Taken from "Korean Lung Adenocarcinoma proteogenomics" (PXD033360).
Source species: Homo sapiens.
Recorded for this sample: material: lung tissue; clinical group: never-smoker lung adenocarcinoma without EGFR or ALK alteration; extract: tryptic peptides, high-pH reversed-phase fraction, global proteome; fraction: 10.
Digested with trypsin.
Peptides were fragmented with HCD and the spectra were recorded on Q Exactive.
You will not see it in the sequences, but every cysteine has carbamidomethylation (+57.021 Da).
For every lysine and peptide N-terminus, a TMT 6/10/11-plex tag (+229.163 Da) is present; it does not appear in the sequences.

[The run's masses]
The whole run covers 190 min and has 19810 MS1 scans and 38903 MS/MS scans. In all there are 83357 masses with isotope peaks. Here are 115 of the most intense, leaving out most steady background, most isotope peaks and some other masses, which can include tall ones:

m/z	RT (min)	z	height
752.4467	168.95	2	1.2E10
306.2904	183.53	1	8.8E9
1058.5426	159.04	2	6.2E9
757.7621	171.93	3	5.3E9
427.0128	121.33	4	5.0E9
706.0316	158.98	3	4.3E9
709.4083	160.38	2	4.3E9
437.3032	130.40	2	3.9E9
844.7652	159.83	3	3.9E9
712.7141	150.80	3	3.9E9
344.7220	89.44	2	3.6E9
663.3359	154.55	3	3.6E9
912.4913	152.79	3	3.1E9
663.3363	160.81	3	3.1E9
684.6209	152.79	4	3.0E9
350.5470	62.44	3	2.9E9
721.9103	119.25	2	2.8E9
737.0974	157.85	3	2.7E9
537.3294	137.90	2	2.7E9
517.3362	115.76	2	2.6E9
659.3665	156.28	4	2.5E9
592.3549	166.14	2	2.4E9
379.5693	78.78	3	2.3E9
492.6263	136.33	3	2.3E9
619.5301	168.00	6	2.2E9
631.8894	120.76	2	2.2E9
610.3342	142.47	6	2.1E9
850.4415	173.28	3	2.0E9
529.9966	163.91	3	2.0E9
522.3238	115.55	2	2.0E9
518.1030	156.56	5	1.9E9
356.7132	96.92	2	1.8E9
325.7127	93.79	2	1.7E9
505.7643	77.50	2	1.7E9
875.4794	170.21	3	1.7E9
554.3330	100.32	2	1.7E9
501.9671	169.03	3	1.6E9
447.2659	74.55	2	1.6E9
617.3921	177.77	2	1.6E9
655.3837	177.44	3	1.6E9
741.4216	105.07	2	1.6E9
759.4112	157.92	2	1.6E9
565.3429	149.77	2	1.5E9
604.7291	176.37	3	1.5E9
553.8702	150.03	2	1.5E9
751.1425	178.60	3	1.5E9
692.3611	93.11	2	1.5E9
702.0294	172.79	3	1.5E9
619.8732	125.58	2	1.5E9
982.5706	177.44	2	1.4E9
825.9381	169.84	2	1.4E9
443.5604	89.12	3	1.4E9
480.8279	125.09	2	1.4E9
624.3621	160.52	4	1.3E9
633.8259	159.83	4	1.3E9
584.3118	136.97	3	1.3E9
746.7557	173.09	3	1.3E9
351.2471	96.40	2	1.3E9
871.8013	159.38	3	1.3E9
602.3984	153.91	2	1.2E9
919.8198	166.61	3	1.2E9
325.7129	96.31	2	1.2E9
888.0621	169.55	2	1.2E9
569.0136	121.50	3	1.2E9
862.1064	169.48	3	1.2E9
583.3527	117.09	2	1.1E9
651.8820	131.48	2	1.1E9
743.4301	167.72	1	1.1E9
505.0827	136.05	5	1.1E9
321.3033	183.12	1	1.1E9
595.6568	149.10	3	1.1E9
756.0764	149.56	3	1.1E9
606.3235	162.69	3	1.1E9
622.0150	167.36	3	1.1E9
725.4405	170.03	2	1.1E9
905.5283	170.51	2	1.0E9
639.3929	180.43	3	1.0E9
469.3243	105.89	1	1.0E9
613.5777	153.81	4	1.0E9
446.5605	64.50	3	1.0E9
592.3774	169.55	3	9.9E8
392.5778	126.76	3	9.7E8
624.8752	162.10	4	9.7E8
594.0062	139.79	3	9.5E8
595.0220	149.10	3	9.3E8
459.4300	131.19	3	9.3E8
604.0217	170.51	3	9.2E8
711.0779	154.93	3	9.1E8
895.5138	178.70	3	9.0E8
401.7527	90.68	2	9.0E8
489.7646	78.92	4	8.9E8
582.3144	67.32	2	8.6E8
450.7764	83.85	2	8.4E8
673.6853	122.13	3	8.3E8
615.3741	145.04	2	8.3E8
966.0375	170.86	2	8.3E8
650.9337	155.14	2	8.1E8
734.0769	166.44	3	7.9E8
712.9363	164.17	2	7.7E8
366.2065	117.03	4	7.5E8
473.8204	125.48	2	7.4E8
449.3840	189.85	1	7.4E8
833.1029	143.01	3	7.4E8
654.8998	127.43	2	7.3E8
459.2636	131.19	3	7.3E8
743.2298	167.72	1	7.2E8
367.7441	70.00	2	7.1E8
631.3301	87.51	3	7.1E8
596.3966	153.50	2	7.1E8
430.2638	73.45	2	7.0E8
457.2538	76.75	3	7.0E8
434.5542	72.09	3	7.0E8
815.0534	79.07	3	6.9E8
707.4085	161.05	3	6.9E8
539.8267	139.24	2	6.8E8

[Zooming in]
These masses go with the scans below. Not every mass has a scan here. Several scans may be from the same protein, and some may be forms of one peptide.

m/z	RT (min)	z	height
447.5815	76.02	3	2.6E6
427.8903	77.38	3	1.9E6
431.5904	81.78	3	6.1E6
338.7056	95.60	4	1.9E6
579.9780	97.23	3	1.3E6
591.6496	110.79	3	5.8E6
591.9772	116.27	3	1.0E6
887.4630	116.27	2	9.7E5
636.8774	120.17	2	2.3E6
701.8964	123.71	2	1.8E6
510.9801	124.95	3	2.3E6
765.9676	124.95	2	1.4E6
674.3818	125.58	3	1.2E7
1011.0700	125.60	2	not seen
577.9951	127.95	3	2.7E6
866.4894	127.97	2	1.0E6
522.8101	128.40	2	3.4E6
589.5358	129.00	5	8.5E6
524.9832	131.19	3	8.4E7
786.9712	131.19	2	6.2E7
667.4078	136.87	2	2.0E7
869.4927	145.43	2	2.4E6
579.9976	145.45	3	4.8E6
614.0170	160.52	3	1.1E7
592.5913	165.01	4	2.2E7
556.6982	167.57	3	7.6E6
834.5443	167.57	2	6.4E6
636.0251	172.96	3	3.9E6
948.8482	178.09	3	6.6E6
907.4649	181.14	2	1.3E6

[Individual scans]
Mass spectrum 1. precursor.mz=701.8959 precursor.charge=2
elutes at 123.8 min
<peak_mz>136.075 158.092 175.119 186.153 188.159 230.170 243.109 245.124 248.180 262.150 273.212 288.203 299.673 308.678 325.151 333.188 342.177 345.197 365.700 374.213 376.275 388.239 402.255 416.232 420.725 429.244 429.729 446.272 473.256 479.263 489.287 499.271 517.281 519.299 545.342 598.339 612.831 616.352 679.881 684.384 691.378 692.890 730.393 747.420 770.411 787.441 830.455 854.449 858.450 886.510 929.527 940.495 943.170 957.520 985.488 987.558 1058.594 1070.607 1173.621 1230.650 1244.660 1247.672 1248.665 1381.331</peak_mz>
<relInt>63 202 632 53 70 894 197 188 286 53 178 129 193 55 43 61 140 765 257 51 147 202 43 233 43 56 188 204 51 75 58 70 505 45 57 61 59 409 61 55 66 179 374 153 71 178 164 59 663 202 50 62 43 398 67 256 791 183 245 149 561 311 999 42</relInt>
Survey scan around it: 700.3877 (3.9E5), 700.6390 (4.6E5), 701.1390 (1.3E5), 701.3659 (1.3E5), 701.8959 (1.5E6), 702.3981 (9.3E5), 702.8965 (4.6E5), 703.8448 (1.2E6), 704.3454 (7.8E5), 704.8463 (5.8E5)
Candidate: DATVNQVLASR, probability 0.99
Matched peaks:
175.119: y1+
262.150: y2+
333.188: y3+
446.272: y4+
545.342: y5+
787.441: y7+
886.510: y8+
987.558: y9+
1058.594: y10+
345.197: b1+
416.232: b2+
517.281: b3+
616.352: b4+
730.393: b5+
858.450: b6+
957.520: b7+
1070.607: b8+
158.092: y1-NH3+
245.124: y2-NH3+
429.244: y4-NH3+
770.411: y7-NH3+
499.271: b3-H2O+
598.339: b4-H2O+
940.495: b7-NH3+
388.239: a2+
489.287: a3+
830.455: a6+
929.527: a7+
692.890: prec-H2O++
243.109: internal NQ
342.177: internal VNQ
230.170: tag ion

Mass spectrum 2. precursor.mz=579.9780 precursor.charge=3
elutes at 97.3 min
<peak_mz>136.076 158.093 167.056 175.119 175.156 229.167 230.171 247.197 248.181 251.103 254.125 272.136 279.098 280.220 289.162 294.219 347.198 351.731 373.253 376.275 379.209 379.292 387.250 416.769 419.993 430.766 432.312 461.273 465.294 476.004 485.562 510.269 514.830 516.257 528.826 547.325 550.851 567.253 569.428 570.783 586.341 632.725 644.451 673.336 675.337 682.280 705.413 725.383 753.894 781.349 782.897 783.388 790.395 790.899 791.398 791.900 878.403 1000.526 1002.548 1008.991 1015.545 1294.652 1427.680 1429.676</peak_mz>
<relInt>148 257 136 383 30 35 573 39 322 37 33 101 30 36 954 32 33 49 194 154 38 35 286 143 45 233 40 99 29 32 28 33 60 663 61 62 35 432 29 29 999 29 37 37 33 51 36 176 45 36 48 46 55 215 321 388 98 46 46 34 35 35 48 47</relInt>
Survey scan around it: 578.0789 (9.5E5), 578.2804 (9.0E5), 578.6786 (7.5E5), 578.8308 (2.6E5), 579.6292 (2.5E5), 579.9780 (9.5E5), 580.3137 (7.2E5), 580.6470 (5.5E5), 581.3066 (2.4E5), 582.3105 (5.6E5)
Candidate: KGESPVDYDGGR, probability 0.99
Matched peaks:
175.119: y1+
289.162: y3+
567.253: y5+
682.280: y6+
781.349: y7+
878.403: y8+
294.219: b1++
644.451: b2+
387.250: b3++
430.766: b4++
528.826: b6++
586.341: b7++
725.383: b9++
753.894: b10++
158.093: y1-NH3+
272.136: y3-NH3+
251.103: internal DY-CO
279.098: internal DY
136.076: imm Y
230.171: tag ion

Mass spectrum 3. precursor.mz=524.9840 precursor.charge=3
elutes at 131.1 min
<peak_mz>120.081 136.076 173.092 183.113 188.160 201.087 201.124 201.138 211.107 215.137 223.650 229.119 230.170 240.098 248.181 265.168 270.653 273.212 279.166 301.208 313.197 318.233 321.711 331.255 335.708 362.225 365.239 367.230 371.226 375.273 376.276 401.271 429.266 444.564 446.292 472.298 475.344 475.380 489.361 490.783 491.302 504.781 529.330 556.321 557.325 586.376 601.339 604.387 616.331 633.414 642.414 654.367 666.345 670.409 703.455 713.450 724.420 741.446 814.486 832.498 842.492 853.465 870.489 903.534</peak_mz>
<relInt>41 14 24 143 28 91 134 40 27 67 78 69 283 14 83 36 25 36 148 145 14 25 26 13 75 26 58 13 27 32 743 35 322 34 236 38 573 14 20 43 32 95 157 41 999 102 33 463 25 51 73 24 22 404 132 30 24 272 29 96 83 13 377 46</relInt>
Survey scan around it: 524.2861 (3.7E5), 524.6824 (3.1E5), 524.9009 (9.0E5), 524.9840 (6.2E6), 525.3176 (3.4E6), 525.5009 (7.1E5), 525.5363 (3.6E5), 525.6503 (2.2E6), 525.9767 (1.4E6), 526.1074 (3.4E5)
Candidate: AQQLAEVEVK, probability 0.99
Matched peaks:
376.276: y1+
475.344: y2+
604.387: y3+
703.455: y4+
832.498: y5+
903.534: y6+
301.208: b1+
429.266: b2+
557.325: b3+
670.409: b4+
741.446: b5+
870.489: b6+
586.376: y3-H2O+
814.486: y5-H2O+
724.420: b5-NH3+
853.465: b6-NH3+
273.212: a1+
401.271: a2+
529.330: a3+
642.414: a4+
713.450: a5+
842.492: a6+
173.092: internal AE-CO
201.087: internal AE
201.124: internal EV-CO
211.107: internal EV-H2O
229.119: internal EV
230.170: tag ion

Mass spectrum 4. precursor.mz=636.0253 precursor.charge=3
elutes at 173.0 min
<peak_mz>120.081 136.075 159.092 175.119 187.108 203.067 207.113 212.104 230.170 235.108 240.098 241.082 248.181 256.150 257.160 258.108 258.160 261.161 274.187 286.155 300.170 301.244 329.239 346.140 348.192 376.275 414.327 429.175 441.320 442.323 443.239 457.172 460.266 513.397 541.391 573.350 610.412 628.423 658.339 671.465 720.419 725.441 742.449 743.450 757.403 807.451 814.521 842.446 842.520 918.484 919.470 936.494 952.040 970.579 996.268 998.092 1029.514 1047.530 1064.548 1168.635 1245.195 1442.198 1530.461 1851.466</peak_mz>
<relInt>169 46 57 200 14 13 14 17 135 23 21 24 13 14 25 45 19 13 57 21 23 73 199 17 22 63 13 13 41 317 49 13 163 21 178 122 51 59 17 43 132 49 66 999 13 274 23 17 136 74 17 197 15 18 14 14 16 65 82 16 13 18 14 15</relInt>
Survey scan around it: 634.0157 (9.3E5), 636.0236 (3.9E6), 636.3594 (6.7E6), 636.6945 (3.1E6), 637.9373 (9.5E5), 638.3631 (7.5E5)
Candidate: VIVSDVQESFIWVR, probability 0.99
Matched peaks:
175.119: y1+
274.187: y2+
460.266: y3+
573.350: y4+
720.419: y5+
807.451: y6+
936.494: y7+
1064.548: y8+
329.239: b1+
442.323: b2+
541.391: b3+
628.423: b4+
743.450: b5+
842.520: b6+
970.579: b7+
257.160: y2-NH3+
443.239: y3-NH3+
918.484: y7-H2O+
919.470: y7-NH3+
1047.530: y8-NH3+
610.412: b4-H2O+
725.441: b5-H2O+
1168.635: b9-H2O+
301.244: a1+
414.327: a2+
513.397: a3+
814.521: a6+
187.108: internal VS
203.067: internal SD
207.113: internal SF-CO
235.108: internal SF
240.098: internal QE-H2O
258.108: internal QE
258.160: internal WV-CO
261.161: internal FI
286.155: internal WV
300.170: internal IW
348.192: internal SFI
120.081: imm F
159.092: imm W
230.170: tag ion

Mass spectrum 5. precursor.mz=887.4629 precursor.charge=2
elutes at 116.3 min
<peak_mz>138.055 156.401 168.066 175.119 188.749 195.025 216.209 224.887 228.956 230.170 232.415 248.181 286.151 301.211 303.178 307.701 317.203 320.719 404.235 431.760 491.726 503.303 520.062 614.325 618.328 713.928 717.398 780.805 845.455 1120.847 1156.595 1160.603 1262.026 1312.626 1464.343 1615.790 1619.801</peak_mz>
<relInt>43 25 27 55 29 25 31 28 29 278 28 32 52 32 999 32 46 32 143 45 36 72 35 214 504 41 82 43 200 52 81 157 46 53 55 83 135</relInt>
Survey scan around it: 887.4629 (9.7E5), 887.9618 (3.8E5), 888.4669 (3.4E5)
Candidate: SSVDVQSVEPVDQR, probability 0.99
Matched peaks:
175.119: y1+
303.178: y2+
614.325: y5+
1156.595: y10+
317.203: b1+
404.235: b2+
503.303: b3+
618.328: b4+
717.398: b5+
845.455: b6+
1160.603: b9+
286.151: y2-NH3+
230.170: tag ion

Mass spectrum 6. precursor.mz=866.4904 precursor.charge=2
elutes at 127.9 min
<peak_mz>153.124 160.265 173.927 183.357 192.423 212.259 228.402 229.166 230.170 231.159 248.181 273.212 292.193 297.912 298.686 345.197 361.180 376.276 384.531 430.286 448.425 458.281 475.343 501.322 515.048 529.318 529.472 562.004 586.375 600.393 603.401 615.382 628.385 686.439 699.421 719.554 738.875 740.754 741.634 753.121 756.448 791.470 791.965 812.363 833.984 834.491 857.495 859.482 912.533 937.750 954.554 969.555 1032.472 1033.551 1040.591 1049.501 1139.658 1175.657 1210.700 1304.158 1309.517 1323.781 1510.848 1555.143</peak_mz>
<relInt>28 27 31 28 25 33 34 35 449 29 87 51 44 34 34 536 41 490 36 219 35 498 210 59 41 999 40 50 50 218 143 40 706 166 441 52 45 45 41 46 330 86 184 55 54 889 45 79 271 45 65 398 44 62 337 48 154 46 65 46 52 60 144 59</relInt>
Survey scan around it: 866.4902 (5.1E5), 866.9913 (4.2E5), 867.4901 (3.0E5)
Candidate: DLAVAGPEM[Oxidation]QVK, probability 0.99
Matched peaks:
376.276: y1+
475.343: y2+
603.401: y3+
1033.551: y7+
345.197: b1+
458.281: b2+
529.318: b3+
628.385: b4+
699.421: b5+
756.448: b6+
586.375: y3-NH3+
686.439: y4-CH4SO+
912.533: y6-CH4SO+
969.555: y7-CH4SO+
1040.591: y8-CH4SO+
1139.658: y9-CH4SO+
1210.700: y10-CH4SO+
1323.781: y11-CH4SO+
430.286: a2+
501.322: a3+
600.393: a4+
834.491: prec-CH4SO++
230.170: tag ion

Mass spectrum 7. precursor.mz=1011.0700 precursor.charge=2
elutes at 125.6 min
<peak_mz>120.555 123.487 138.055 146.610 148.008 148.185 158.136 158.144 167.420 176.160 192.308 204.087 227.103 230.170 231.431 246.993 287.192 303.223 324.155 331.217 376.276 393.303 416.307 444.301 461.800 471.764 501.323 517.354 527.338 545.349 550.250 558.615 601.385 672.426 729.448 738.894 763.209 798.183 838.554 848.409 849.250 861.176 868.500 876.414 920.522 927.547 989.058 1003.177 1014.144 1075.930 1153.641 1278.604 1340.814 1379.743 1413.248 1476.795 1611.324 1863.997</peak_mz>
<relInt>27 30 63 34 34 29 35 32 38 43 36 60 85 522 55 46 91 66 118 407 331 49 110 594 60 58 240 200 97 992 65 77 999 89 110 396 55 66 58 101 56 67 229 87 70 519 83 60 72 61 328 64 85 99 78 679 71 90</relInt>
Candidate: TITPPEPEPTGAPQK, probability 0.99
Matched peaks:
376.276: y1+
601.385: y3+
672.426: y4+
729.448: y5+
927.547: y7+
1153.641: y9+
1379.743: y11+
1476.795: y12+
738.894: y12++
331.217: b1+
444.301: b2+
545.349: b3+
868.500: b6+
527.338: b3-H2O+
303.223: a1+
416.307: a2+
517.354: a3+
227.103: internal PE
324.155: internal PPE
550.250: internal PPEPE
230.170: tag ion

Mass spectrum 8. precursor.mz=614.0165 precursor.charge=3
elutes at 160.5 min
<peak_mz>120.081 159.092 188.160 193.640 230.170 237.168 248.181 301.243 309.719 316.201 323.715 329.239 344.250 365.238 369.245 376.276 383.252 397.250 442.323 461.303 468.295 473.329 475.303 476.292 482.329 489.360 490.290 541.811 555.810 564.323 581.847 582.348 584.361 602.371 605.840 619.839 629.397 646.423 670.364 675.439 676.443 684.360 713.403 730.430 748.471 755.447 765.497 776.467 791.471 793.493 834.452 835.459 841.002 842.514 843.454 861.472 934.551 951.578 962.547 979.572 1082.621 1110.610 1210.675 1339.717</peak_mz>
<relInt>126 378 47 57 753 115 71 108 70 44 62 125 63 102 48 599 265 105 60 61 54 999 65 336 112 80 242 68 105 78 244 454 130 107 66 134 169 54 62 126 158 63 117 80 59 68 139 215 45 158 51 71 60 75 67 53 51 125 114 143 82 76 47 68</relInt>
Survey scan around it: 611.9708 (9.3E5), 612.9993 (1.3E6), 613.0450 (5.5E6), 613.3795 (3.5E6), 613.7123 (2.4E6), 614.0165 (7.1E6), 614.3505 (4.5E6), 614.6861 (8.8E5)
Candidate: RLFFWMQEPK, probability 0.99
Matched peaks:
376.276: y1+
473.329: y2+
237.168: y2++
602.371: y3+
730.430: y4+
861.472: y5+
193.640: b1++
646.423: b3+
323.715: b3++
793.493: b4+
397.250: b4++
979.572: b5+
490.290: b5++
1110.610: b6+
555.810: b6++
619.839: b7++
684.360: b8++
584.361: y3-H2O+
713.403: y4-NH3+
843.454: y5-H2O+
482.329: b2-NH3+
629.397: b3-NH3+
776.467: b4-NH3+
962.547: b5-NH3+
765.497: a4+
951.578: a5+
1082.621: a6+
120.081: imm F
159.092: imm W
230.170: tag ion

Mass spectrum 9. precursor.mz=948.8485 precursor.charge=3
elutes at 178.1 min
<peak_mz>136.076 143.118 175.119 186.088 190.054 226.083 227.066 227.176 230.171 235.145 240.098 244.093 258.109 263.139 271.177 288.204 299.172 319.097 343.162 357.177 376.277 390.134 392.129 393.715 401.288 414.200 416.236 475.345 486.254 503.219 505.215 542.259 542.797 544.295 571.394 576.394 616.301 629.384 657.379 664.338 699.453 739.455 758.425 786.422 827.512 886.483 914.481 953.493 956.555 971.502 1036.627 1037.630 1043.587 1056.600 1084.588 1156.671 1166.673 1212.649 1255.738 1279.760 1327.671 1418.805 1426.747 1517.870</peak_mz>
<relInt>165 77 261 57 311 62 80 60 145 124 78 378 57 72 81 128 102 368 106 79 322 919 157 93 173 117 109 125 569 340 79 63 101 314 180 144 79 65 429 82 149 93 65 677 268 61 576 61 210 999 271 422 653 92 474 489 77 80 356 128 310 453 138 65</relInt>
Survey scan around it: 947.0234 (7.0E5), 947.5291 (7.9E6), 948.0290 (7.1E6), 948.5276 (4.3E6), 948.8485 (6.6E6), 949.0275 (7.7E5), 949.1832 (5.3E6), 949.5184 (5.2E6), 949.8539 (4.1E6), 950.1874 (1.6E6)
Candidate: GEQLEQGIQDVYVLSEQQGLLLR, probability 0.99
Matched peaks:
175.119: y1+
288.204: y2+
401.288: y3+
571.394: y5+
699.453: y6+
827.512: y7+
956.555: y8+
1043.587: y9+
1156.671: y10+
1255.738: y11+
1418.805: y12+
1517.870: y13+
416.236: b2+
544.295: b3+
657.379: b4+
786.422: b5+
914.481: b6+
971.502: b7+
1084.588: b8+
1212.649: b9+
1327.671: b10+
1426.747: b11+
271.177: y2-NH3+
953.493: b7-H2O+
629.384: a4+
758.425: a5+
886.483: a6+
186.088: internal QG
227.176: internal LL
235.145: internal VY-CO
240.098: internal EQ-H2O
244.093: internal QD
258.109: internal EQ
263.139: internal VY
299.172: internal QGI
343.162: internal QDV
357.177: internal IQD
414.200: internal GIQD
136.076: imm Y
230.171: tag ion

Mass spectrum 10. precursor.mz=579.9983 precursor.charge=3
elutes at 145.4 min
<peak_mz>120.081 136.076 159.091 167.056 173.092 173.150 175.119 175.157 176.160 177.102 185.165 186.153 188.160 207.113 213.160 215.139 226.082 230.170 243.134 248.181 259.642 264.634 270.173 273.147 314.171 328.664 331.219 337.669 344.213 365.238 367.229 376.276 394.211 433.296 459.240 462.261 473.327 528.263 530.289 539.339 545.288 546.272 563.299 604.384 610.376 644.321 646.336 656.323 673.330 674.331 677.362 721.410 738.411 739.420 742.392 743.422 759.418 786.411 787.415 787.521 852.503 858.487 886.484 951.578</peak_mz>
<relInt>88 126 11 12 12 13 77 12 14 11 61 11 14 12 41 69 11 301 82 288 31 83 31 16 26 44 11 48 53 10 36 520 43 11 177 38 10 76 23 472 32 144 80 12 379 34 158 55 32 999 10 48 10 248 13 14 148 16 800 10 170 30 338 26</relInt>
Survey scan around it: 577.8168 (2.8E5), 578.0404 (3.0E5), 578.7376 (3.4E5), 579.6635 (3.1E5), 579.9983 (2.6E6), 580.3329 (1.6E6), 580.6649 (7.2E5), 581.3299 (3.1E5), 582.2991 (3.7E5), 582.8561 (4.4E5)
Candidate: NDSQLVIEAYK, probability 0.99
Matched peaks:
376.276: y1+
539.339: y2+
270.173: y2++
610.376: y3+
739.420: y4+
852.503: y5+
951.578: y6+
344.213: b1+
459.240: b2+
546.272: b3+
674.331: b4+
787.415: b5+
886.484: b6+
721.410: y4-H2O+
528.263: b3-H2O+
656.323: b4-H2O+
646.336: a4+
759.418: a5+
858.487: a6+
185.165: internal LV-CO
213.160: internal LV
215.139: internal IE-CO
243.134: internal IE
314.171: internal IEA
136.076: imm Y
230.170: tag ion

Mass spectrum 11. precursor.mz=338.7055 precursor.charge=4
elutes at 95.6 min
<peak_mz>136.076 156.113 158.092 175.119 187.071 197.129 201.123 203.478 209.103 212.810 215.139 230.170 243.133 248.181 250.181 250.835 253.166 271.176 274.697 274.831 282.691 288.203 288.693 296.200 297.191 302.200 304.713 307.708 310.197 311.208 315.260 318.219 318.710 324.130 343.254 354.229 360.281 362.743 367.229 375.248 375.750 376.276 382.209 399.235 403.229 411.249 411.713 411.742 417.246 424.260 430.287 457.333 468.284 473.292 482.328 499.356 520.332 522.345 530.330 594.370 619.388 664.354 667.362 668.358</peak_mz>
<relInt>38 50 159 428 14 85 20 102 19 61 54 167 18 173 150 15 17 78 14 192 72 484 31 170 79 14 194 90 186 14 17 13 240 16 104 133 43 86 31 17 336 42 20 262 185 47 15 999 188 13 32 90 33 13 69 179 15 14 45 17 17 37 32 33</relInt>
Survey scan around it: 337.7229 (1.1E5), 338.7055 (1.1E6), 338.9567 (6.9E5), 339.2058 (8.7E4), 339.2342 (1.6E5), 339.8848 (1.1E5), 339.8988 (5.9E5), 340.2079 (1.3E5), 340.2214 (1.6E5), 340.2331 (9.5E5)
Candidate: LRHADLEIR, probability 0.99
Matched peaks:
175.119: y1+
288.203: y2+
417.246: y3+
530.330: y4+
343.254: b1+
499.356: b2+
250.181: b2++
318.710: b3++
212.810: b3+++
354.229: b4++
411.742: b5++
274.831: b5+++
468.284: b6++
158.092: y1-NH3+
271.176: y2-NH3+
399.235: y3-H2O+
482.328: b2-NH3+
619.388: b3-NH3+
310.197: b3-NH3++
403.229: b5-NH3++
315.260: a1+
187.071: internal AD
209.103: internal HA
215.139: internal LE-CO
243.133: internal LE
324.130: internal HAD
230.170: tag ion

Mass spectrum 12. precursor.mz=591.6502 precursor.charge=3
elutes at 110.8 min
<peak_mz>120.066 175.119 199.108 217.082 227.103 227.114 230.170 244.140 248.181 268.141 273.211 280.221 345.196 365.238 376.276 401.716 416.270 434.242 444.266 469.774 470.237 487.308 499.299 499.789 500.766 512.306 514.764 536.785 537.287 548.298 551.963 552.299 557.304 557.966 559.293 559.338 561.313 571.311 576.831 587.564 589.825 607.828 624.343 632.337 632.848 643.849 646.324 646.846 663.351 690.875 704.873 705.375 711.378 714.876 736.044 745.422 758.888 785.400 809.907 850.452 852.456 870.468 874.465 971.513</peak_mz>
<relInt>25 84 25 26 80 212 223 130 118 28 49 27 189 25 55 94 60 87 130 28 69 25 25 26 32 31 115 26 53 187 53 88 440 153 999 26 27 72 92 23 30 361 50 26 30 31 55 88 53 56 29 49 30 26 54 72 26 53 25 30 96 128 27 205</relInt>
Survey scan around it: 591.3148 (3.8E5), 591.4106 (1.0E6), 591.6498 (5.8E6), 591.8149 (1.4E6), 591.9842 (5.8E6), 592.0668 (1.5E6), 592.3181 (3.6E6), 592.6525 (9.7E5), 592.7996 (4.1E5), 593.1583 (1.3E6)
Candidate: DVDSRPEIQRLDT, probability 0.99
Matched peaks:
120.066: y1+
632.337: y5+
745.422: y6+
874.465: y7+
971.513: y8+
607.828: y10++
714.876: y12++
345.196: b1+
444.266: b2+
559.293: b3+
646.324: b4+
401.716: b5++
514.764: b7++
571.311: b8++
217.082: y2-H2O+
785.400: b5-NH3+
704.873: b10-NH3++
416.270: a2+
199.108: internal PE-CO
227.103: internal PE
244.140: internal SR
470.237: internal SRPE
624.343: internal PEIQR
230.170: tag ion
705.375: b10-NH3++ M+1

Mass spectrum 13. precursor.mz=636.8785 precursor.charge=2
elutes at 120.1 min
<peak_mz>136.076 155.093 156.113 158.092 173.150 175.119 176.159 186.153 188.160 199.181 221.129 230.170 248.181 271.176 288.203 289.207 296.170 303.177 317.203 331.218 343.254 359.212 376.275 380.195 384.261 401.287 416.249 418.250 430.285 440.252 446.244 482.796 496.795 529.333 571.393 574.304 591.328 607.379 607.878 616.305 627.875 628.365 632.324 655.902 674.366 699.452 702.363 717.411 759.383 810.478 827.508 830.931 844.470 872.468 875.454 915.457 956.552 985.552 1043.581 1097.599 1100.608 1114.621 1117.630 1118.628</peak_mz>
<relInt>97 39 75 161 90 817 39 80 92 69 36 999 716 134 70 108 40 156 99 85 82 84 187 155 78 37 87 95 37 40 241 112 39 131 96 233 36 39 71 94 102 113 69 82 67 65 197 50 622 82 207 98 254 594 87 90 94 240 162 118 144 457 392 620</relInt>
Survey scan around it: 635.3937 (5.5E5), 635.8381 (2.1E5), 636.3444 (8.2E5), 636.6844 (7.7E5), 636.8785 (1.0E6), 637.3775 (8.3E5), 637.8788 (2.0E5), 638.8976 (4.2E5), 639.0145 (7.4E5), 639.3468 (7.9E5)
Compared with scan 9, the neutral mass is about 1571.78 Da lighter. Recurring here: that scan's y1+, y2+, y3+, y5+, y6+, y7+ and y8+.
Candidate: SEQQGLLLR, probability 0.99
Matched peaks:
175.119: y1+
288.203: y2+
401.287: y3+
571.393: y5+
699.452: y6+
827.508: y7+
956.552: y8+
317.203: b1+
446.244: b2+
574.304: b3+
702.363: b4+
759.383: b5+
872.468: b6+
985.552: b7+
158.092: y1-NH3+
271.176: y2-NH3+
384.261: y3-NH3+
810.478: y7-NH3+
289.207: a1+
418.250: a2+
674.366: a4+
844.470: a6+
627.875: prec-H2O++
628.365: prec-NH3++
230.170: tag ion

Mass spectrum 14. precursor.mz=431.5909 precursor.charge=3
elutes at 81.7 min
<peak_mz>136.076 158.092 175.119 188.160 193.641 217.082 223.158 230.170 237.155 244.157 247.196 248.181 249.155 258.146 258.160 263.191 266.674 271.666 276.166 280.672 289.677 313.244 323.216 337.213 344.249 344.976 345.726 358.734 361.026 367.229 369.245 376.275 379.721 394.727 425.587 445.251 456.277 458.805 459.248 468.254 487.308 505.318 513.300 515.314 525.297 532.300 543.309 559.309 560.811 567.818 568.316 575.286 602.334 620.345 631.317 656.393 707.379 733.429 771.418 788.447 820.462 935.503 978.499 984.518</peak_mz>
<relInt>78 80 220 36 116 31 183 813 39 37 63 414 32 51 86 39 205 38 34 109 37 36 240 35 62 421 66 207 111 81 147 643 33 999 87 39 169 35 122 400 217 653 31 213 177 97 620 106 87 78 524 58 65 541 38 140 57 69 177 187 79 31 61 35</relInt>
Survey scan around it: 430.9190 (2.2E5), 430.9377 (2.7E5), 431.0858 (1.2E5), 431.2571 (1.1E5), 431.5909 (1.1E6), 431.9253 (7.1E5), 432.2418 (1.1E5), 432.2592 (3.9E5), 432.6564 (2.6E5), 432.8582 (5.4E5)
Candidate: RSSLDEK, probability 0.99
Matched peaks:
376.275: y1+
505.318: y2+
620.345: y3+
733.429: y4+
820.462: y5+
193.641: b1++
237.155: b2++
280.672: b3++
337.213: b4++
788.447: b5+
394.727: b5++
459.248: b6++
487.308: y2-H2O+
244.157: y2-H2O++
602.334: y3-H2O+
456.277: b2-NH3+
543.309: b3-NH3+
271.666: b3-H2O++
656.393: b4-NH3+
771.418: b5-NH3+
425.587: prec-H2O+++
230.170: tag ion

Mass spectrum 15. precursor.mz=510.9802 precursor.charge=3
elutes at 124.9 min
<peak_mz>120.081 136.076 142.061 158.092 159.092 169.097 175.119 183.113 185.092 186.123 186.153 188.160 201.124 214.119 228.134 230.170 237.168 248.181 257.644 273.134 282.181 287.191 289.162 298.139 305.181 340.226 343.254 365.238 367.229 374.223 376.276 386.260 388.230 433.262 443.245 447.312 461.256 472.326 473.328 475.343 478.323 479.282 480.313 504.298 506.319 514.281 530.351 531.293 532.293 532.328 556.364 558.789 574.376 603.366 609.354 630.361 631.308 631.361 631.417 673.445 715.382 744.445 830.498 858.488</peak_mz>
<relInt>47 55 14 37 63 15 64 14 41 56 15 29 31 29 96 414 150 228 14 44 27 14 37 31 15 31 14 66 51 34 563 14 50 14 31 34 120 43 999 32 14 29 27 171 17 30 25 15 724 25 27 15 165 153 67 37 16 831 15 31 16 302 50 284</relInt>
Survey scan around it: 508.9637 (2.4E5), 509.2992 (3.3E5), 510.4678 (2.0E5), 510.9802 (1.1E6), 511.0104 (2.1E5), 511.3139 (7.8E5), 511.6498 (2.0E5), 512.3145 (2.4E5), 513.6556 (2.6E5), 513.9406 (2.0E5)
Candidate: GSSAVLNVTPK, probability 0.99
Matched peaks:
376.276: y1+
473.328: y2+
237.168: y2++
574.376: y3+
673.445: y4+
287.191: b1+
374.223: b2+
461.256: b3+
532.293: b4+
631.361: b5+
744.445: b6+
858.488: b7+
556.364: y3-H2O+
443.245: b3-H2O+
514.281: b4-H2O+
433.262: a3+
504.298: a4+
603.366: a5+
830.498: a7+
183.113: internal VT-H2O
186.123: internal NV-CO
201.124: internal VT
214.119: internal NV
228.134: internal LN
230.170: tag ion

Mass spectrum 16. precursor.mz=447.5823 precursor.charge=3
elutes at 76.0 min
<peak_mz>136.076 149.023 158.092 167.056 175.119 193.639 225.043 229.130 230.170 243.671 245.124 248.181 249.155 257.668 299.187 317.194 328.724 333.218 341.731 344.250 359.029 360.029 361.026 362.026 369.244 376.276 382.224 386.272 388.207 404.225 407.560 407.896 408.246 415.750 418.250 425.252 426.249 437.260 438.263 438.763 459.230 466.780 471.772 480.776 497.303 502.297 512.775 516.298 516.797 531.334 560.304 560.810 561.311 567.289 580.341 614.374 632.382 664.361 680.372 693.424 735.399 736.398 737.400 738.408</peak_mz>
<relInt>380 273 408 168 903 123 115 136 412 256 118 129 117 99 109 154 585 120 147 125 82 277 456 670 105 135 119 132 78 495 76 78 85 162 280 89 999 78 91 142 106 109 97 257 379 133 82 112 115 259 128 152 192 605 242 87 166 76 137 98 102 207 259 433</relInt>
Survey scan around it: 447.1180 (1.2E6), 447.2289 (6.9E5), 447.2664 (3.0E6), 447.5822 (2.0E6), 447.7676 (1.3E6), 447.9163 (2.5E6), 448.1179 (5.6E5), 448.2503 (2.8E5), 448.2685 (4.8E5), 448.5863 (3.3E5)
Candidate: RQM[Oxidation]IYSAAR, probability 0.99
Matched peaks:
175.119: y1+
317.194: y3+
404.225: y4+
567.289: y5+
680.372: y6+
386.272: b1+
193.639: b1++
257.668: b2++
512.775: b6++
158.092: y1-NH3+
229.130: y2-NH3+
497.303: b2-NH3+
249.155: b2-NH3++
426.249: prec-CH4SO+++
136.076: imm Y
230.170: tag ion

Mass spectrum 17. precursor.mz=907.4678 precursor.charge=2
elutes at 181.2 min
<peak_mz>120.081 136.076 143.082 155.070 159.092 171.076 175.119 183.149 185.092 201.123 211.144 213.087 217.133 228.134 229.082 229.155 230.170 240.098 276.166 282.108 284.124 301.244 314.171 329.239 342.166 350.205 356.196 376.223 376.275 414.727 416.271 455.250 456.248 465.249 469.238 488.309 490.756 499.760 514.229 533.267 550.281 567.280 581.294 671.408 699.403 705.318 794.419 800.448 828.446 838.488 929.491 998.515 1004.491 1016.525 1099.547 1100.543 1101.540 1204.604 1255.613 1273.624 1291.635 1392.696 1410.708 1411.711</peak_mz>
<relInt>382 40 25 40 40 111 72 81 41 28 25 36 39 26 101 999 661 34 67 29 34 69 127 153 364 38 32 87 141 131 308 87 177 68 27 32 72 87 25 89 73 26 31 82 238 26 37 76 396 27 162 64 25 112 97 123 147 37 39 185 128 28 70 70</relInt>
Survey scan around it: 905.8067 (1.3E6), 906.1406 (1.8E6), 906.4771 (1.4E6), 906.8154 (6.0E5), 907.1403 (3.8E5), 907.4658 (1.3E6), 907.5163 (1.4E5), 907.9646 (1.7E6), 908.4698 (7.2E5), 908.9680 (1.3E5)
Candidate: VSPWETSTSSFFPI, probability 0.99
Matched peaks:
229.155: y2+
376.223: y3+
329.239: b1+
416.271: b2+
699.403: b4+
828.446: b5+
929.491: b6+
1016.525: b7+
1204.604: b9+
1291.635: b10+
211.144: y2-H2O+
998.515: b7-H2O+
1273.624: b10-H2O+
301.244: a1+
671.408: a4+
800.448: a5+
185.092: internal SP
514.229: internal PWET
120.081: imm F
159.092: imm W
230.170: tag ion

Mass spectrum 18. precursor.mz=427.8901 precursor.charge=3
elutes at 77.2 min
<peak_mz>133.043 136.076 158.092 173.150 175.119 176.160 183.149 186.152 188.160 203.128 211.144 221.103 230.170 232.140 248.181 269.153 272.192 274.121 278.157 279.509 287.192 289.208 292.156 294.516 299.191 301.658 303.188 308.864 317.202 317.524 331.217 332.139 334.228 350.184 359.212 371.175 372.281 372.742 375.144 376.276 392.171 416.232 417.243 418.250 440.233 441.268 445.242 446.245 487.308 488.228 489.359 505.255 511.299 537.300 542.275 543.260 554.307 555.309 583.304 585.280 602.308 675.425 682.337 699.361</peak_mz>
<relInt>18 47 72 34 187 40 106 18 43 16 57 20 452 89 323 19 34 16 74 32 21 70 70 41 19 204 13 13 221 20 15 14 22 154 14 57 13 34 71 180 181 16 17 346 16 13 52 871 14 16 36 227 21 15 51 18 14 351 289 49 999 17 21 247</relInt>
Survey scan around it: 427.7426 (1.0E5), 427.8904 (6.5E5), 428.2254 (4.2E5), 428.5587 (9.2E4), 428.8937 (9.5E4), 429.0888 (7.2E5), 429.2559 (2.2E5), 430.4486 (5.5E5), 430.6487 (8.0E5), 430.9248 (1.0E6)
Candidate: SEHPPLCGR, probability 0.99
Matched peaks:
175.119: y1+
232.140: y2+
392.171: y3+
505.255: y4+
602.308: y5+
301.658: y5++
699.361: y6+
350.184: y6++
317.202: b1+
446.245: b2+
583.304: b3+
292.156: b3++
158.092: y1-NH3+
375.144: y3-NH3+
488.228: y4-NH3+
585.280: y5-NH3+
682.337: y6-NH3+
289.208: a1+
418.250: a2+
555.309: a3+
183.149: internal PL-CO
211.144: internal PL
274.121: internal LC
371.175: internal PLC
133.043: imm C(cam)
230.170: tag ion

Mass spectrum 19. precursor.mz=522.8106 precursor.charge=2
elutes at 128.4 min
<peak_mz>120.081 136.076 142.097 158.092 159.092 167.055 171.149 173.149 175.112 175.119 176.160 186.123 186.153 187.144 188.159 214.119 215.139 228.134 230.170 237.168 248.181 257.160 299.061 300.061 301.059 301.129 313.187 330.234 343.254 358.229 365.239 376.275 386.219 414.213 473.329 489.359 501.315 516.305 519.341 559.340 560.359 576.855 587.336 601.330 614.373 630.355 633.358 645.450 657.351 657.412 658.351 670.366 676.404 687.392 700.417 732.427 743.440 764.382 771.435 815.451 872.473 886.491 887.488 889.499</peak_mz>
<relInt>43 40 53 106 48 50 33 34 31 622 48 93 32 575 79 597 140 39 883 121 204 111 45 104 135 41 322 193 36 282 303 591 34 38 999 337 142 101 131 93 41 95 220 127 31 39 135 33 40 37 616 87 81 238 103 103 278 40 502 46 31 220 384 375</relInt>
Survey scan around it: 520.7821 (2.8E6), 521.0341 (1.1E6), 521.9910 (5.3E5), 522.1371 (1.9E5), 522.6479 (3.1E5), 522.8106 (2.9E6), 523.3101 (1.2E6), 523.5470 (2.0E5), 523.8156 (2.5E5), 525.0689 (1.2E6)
Candidate: QWGGLVR, probability 0.99
Matched peaks:
175.119: y1+
501.315: y5+
687.392: y6+
358.229: b1+
601.330: b3+
658.351: b4+
771.435: b5+
158.092: y1-NH3+
257.160: y2-NH3+
670.366: y6-NH3+
330.234: a1+
630.355: a4+
743.440: a5+
228.134: internal GGL
301.129: internal WGG
414.213: internal WGGL
159.092: imm W
230.170: tag ion

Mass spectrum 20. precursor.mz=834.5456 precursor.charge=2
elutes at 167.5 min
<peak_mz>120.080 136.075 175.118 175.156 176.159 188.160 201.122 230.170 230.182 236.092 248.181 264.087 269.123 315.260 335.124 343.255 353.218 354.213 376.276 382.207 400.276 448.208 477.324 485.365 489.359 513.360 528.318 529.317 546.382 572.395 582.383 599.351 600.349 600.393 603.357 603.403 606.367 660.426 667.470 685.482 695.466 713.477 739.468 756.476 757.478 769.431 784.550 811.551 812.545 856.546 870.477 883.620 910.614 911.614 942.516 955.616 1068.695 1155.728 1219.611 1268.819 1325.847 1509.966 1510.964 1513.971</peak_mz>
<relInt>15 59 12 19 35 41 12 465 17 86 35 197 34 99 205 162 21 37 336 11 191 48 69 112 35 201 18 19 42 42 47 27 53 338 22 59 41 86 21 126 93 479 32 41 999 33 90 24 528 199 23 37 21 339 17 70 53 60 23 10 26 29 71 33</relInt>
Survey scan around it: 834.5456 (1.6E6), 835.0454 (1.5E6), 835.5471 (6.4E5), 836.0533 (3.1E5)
Candidate: LGLSLVVPGGGIK, probability 0.99
Matched peaks:
376.276: y1+
489.359: y2+
546.382: y3+
603.403: y4+
660.426: y5+
757.478: y6+
856.546: y7+
955.616: y8+
1068.695: y9+
1155.728: y10+
1268.819: y11+
1325.847: y12+
343.255: b1+
400.276: b2+
513.360: b3+
600.393: b4+
713.477: b5+
812.545: b6+
911.614: b7+
582.383: b4-H2O+
695.466: b5-H2O+
315.260: a1+
485.365: a3+
572.395: a4+
685.482: a5+
784.550: a6+
883.620: a7+
201.122: internal LS
269.123: internal PGGG
353.218: internal VVPG
382.207: internal PGGGI
230.170: tag ion

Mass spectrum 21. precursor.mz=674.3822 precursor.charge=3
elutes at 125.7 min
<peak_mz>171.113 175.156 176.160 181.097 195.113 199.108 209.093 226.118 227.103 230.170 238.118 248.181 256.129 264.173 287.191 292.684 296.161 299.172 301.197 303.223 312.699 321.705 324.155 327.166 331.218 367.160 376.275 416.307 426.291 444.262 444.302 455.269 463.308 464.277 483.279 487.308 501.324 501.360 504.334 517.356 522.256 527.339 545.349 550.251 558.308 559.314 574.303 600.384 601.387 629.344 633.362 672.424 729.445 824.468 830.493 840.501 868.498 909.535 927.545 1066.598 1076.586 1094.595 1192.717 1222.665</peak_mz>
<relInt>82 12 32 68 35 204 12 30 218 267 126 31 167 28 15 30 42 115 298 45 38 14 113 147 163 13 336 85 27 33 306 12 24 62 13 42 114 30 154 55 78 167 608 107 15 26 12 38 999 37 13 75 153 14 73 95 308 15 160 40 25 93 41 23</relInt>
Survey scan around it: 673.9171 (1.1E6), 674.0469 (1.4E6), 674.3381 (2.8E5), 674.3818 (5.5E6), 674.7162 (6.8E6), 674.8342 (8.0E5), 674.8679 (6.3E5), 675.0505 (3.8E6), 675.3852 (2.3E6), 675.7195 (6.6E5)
The same neutral mass as scan 7, in a different charge state and at about the same time. Shared peaks include scan 7's b2+, b3+, b6+, y1+, y3+, y4+, y5+ and y7+.
Candidate: TITPPEPEPTGAPQK, probability 0.99
Matched peaks:
376.275: y1+
504.334: y2+
601.387: y3+
301.197: y3++
672.424: y4+
729.445: y5+
830.493: y6+
927.545: y7+
464.277: y7++
331.218: b1+
444.302: b2+
545.349: b3+
868.498: b6+
1094.595: b8+
487.308: y2-NH3+
292.684: y3-NH3++
909.535: y7-H2O+
455.269: y7-H2O++
426.291: b2-H2O+
527.339: b3-H2O+
1076.586: b8-H2O+
303.223: a1+
416.307: a2+
517.356: a3+
840.501: a6+
1066.598: a8+
171.113: internal TP-CO
181.097: internal TP-H2O
195.113: internal PP
199.108: internal TP
209.093: internal PE-H2O
226.118: internal PQ
227.103: internal PE
238.118: internal PTG-H2O
256.129: internal PTG
296.161: internal TPP
324.155: internal PPE
327.166: internal PTGA
550.251: internal PPEPE
230.170: tag ion

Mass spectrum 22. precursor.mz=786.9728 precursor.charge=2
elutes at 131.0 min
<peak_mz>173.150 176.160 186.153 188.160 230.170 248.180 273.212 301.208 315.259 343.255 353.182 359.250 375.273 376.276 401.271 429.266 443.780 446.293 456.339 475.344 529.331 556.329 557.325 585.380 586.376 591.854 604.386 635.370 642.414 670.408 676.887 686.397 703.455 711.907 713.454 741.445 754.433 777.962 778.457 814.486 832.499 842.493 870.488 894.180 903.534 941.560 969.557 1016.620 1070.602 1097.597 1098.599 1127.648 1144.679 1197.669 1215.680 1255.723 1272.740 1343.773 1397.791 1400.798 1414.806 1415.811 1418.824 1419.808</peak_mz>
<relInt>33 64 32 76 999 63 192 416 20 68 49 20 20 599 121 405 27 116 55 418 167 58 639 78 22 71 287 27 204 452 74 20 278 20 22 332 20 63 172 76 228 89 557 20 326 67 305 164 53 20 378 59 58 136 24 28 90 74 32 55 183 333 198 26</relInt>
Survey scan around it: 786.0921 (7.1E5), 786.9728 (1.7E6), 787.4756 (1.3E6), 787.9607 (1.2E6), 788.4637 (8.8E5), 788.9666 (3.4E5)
Same neutral mass as scan 3, at another charge and at about the same time. Recurring here: scan 3's b5+, b6+, y1+, y2+, y3+, y4+, y5+ and y6+.
Candidate: AQQLAEVEVK, probability 0.99
Matched peaks:
376.276: y1+
475.344: y2+
604.386: y3+
703.455: y4+
832.499: y5+
903.534: y6+
1016.620: y7+
1144.679: y8+
1272.740: y9+
301.208: b1+
429.266: b2+
557.325: b3+
670.408: b4+
741.445: b5+
870.488: b6+
969.557: b7+
1098.599: b8+
1197.669: b9+
359.250: y1-NH3+
586.376: y3-H2O+
814.486: y5-H2O+
1127.648: y8-NH3+
273.212: a1+
401.271: a2+
529.331: a3+
642.414: a4+
713.454: a5+
842.493: a6+
941.560: a7+
1070.602: a8+
777.962: prec-H2O++
778.457: prec-NH3++
230.170: tag ion

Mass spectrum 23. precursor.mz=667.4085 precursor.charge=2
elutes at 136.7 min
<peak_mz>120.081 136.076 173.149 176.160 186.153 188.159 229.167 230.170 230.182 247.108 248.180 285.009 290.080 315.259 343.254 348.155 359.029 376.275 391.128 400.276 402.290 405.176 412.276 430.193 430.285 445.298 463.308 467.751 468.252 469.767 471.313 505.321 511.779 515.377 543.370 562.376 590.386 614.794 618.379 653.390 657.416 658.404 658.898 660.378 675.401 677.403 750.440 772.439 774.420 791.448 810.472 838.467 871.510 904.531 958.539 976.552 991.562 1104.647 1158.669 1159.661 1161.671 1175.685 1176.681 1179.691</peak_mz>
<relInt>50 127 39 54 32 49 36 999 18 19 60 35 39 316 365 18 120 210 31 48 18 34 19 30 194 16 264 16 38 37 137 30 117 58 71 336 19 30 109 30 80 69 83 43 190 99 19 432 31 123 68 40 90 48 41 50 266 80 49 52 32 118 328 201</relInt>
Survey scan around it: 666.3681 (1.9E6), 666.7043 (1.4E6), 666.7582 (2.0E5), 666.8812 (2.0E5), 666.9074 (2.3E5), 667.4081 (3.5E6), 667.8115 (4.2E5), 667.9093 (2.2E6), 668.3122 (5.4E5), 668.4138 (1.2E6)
Candidate: ISLNDVSK, probability 0.99
Matched peaks:
376.275: y1+
463.308: y2+
562.376: y3+
677.403: y4+
791.448: y5+
904.531: y6+
991.562: y7+
343.254: b1+
430.285: b2+
543.370: b3+
657.416: b4+
772.439: b5+
871.510: b6+
958.539: b7+
445.298: y2-H2O+
660.378: y4-NH3+
774.420: y5-NH3+
412.276: b2-H2O+
315.259: a1+
402.290: a2+
515.377: a3+
658.404: prec-H2O++
658.898: prec-NH3++
430.193: internal SLND
230.170: tag ion

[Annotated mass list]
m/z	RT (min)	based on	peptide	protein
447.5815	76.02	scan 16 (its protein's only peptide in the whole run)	RQM[Oxidation]IYSAAR	PRRC1 (rests on one peptide)
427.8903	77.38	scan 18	SEHPPLCGR	SF3B3
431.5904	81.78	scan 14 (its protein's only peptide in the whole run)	RSSLDEK	ARGLU1 (rests on one peptide)
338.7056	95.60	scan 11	LRHADLEIR	MVP
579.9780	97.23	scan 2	KGESPVDYDGGR	PDIA6
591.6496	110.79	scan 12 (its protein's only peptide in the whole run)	DVDSRPEIQRLDT	CMTM4 (rests on one peptide)
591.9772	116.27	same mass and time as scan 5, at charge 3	SSVDVQSVEPVDQR	MVP
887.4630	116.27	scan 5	SSVDVQSVEPVDQR	MVP
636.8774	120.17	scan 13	SEQQGLLLR	MVP
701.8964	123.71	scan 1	DATVNQVLASR	PDIA6
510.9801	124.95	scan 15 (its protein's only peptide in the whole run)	GSSAVLNVTPK	DENND3 (rests on one peptide)
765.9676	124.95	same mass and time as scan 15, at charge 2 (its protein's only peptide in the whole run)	GSSAVLNVTPK	DENND3 (rests on one peptide)
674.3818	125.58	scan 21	TITPPEPEPTGAPQK	BCAS1
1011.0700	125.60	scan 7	TITPPEPEPTGAPQK	BCAS1
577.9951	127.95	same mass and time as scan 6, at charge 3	DLAVAGPEM[Oxidation]QVK	MVP
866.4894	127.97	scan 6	DLAVAGPEM[Oxidation]QVK	MVP
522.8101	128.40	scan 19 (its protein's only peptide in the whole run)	QWGGLVR	PLSCR3 (rests on one peptide)
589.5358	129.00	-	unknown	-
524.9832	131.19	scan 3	AQQLAEVEVK	MVP
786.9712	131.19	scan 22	AQQLAEVEVK	MVP
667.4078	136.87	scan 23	ISLNDVSK	PARP4
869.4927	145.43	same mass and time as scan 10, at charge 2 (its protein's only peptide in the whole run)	NDSQLVIEAYK	FNBP1 (rests on one peptide)
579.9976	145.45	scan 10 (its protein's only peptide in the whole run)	NDSQLVIEAYK	FNBP1 (rests on one peptide)
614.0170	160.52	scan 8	RLFFWMQEPK	ADRM1
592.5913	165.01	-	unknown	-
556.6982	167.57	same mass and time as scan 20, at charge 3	LGLSLVVPGGGIK	NAPG
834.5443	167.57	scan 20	LGLSLVVPGGGIK	NAPG
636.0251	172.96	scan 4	VIVSDVQESFIWVR	SF3B3
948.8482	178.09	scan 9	GEQLEQGIQDVYVLSEQQGLLLR	MVP
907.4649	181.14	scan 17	VSPWETSTSSFFPI	PARP4

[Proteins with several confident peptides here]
- Scans 1 and 2: 2 peptides of Protein disulfide-isomerase A6 (PDIA6, Q15084). These scans cover residues 221-231 and 245-256 of its 440 residues.
- Scans 3, 5, 6, 9, 11, 13 and 22: 6 peptides of Major vault protein (MVP, Q14764). These scans cover residues 83-91, 313-335, 636-649, 784-793 and 809-820 of its 893 residues.
- Scans 4 and 18: 2 peptides of Splicing factor 3B subunit 3 (SF3B3, Q15393). These scans cover residues 1000-1013 and 1150-1158 of its 1217 residues.
- Scans 17 and 23: 2 peptides of Protein mono-ADP-ribosyltransferase PARP4 (PARP4, Q9UKK3). These scans cover residues 289-296 and 1305-1318 of its 1724 residues.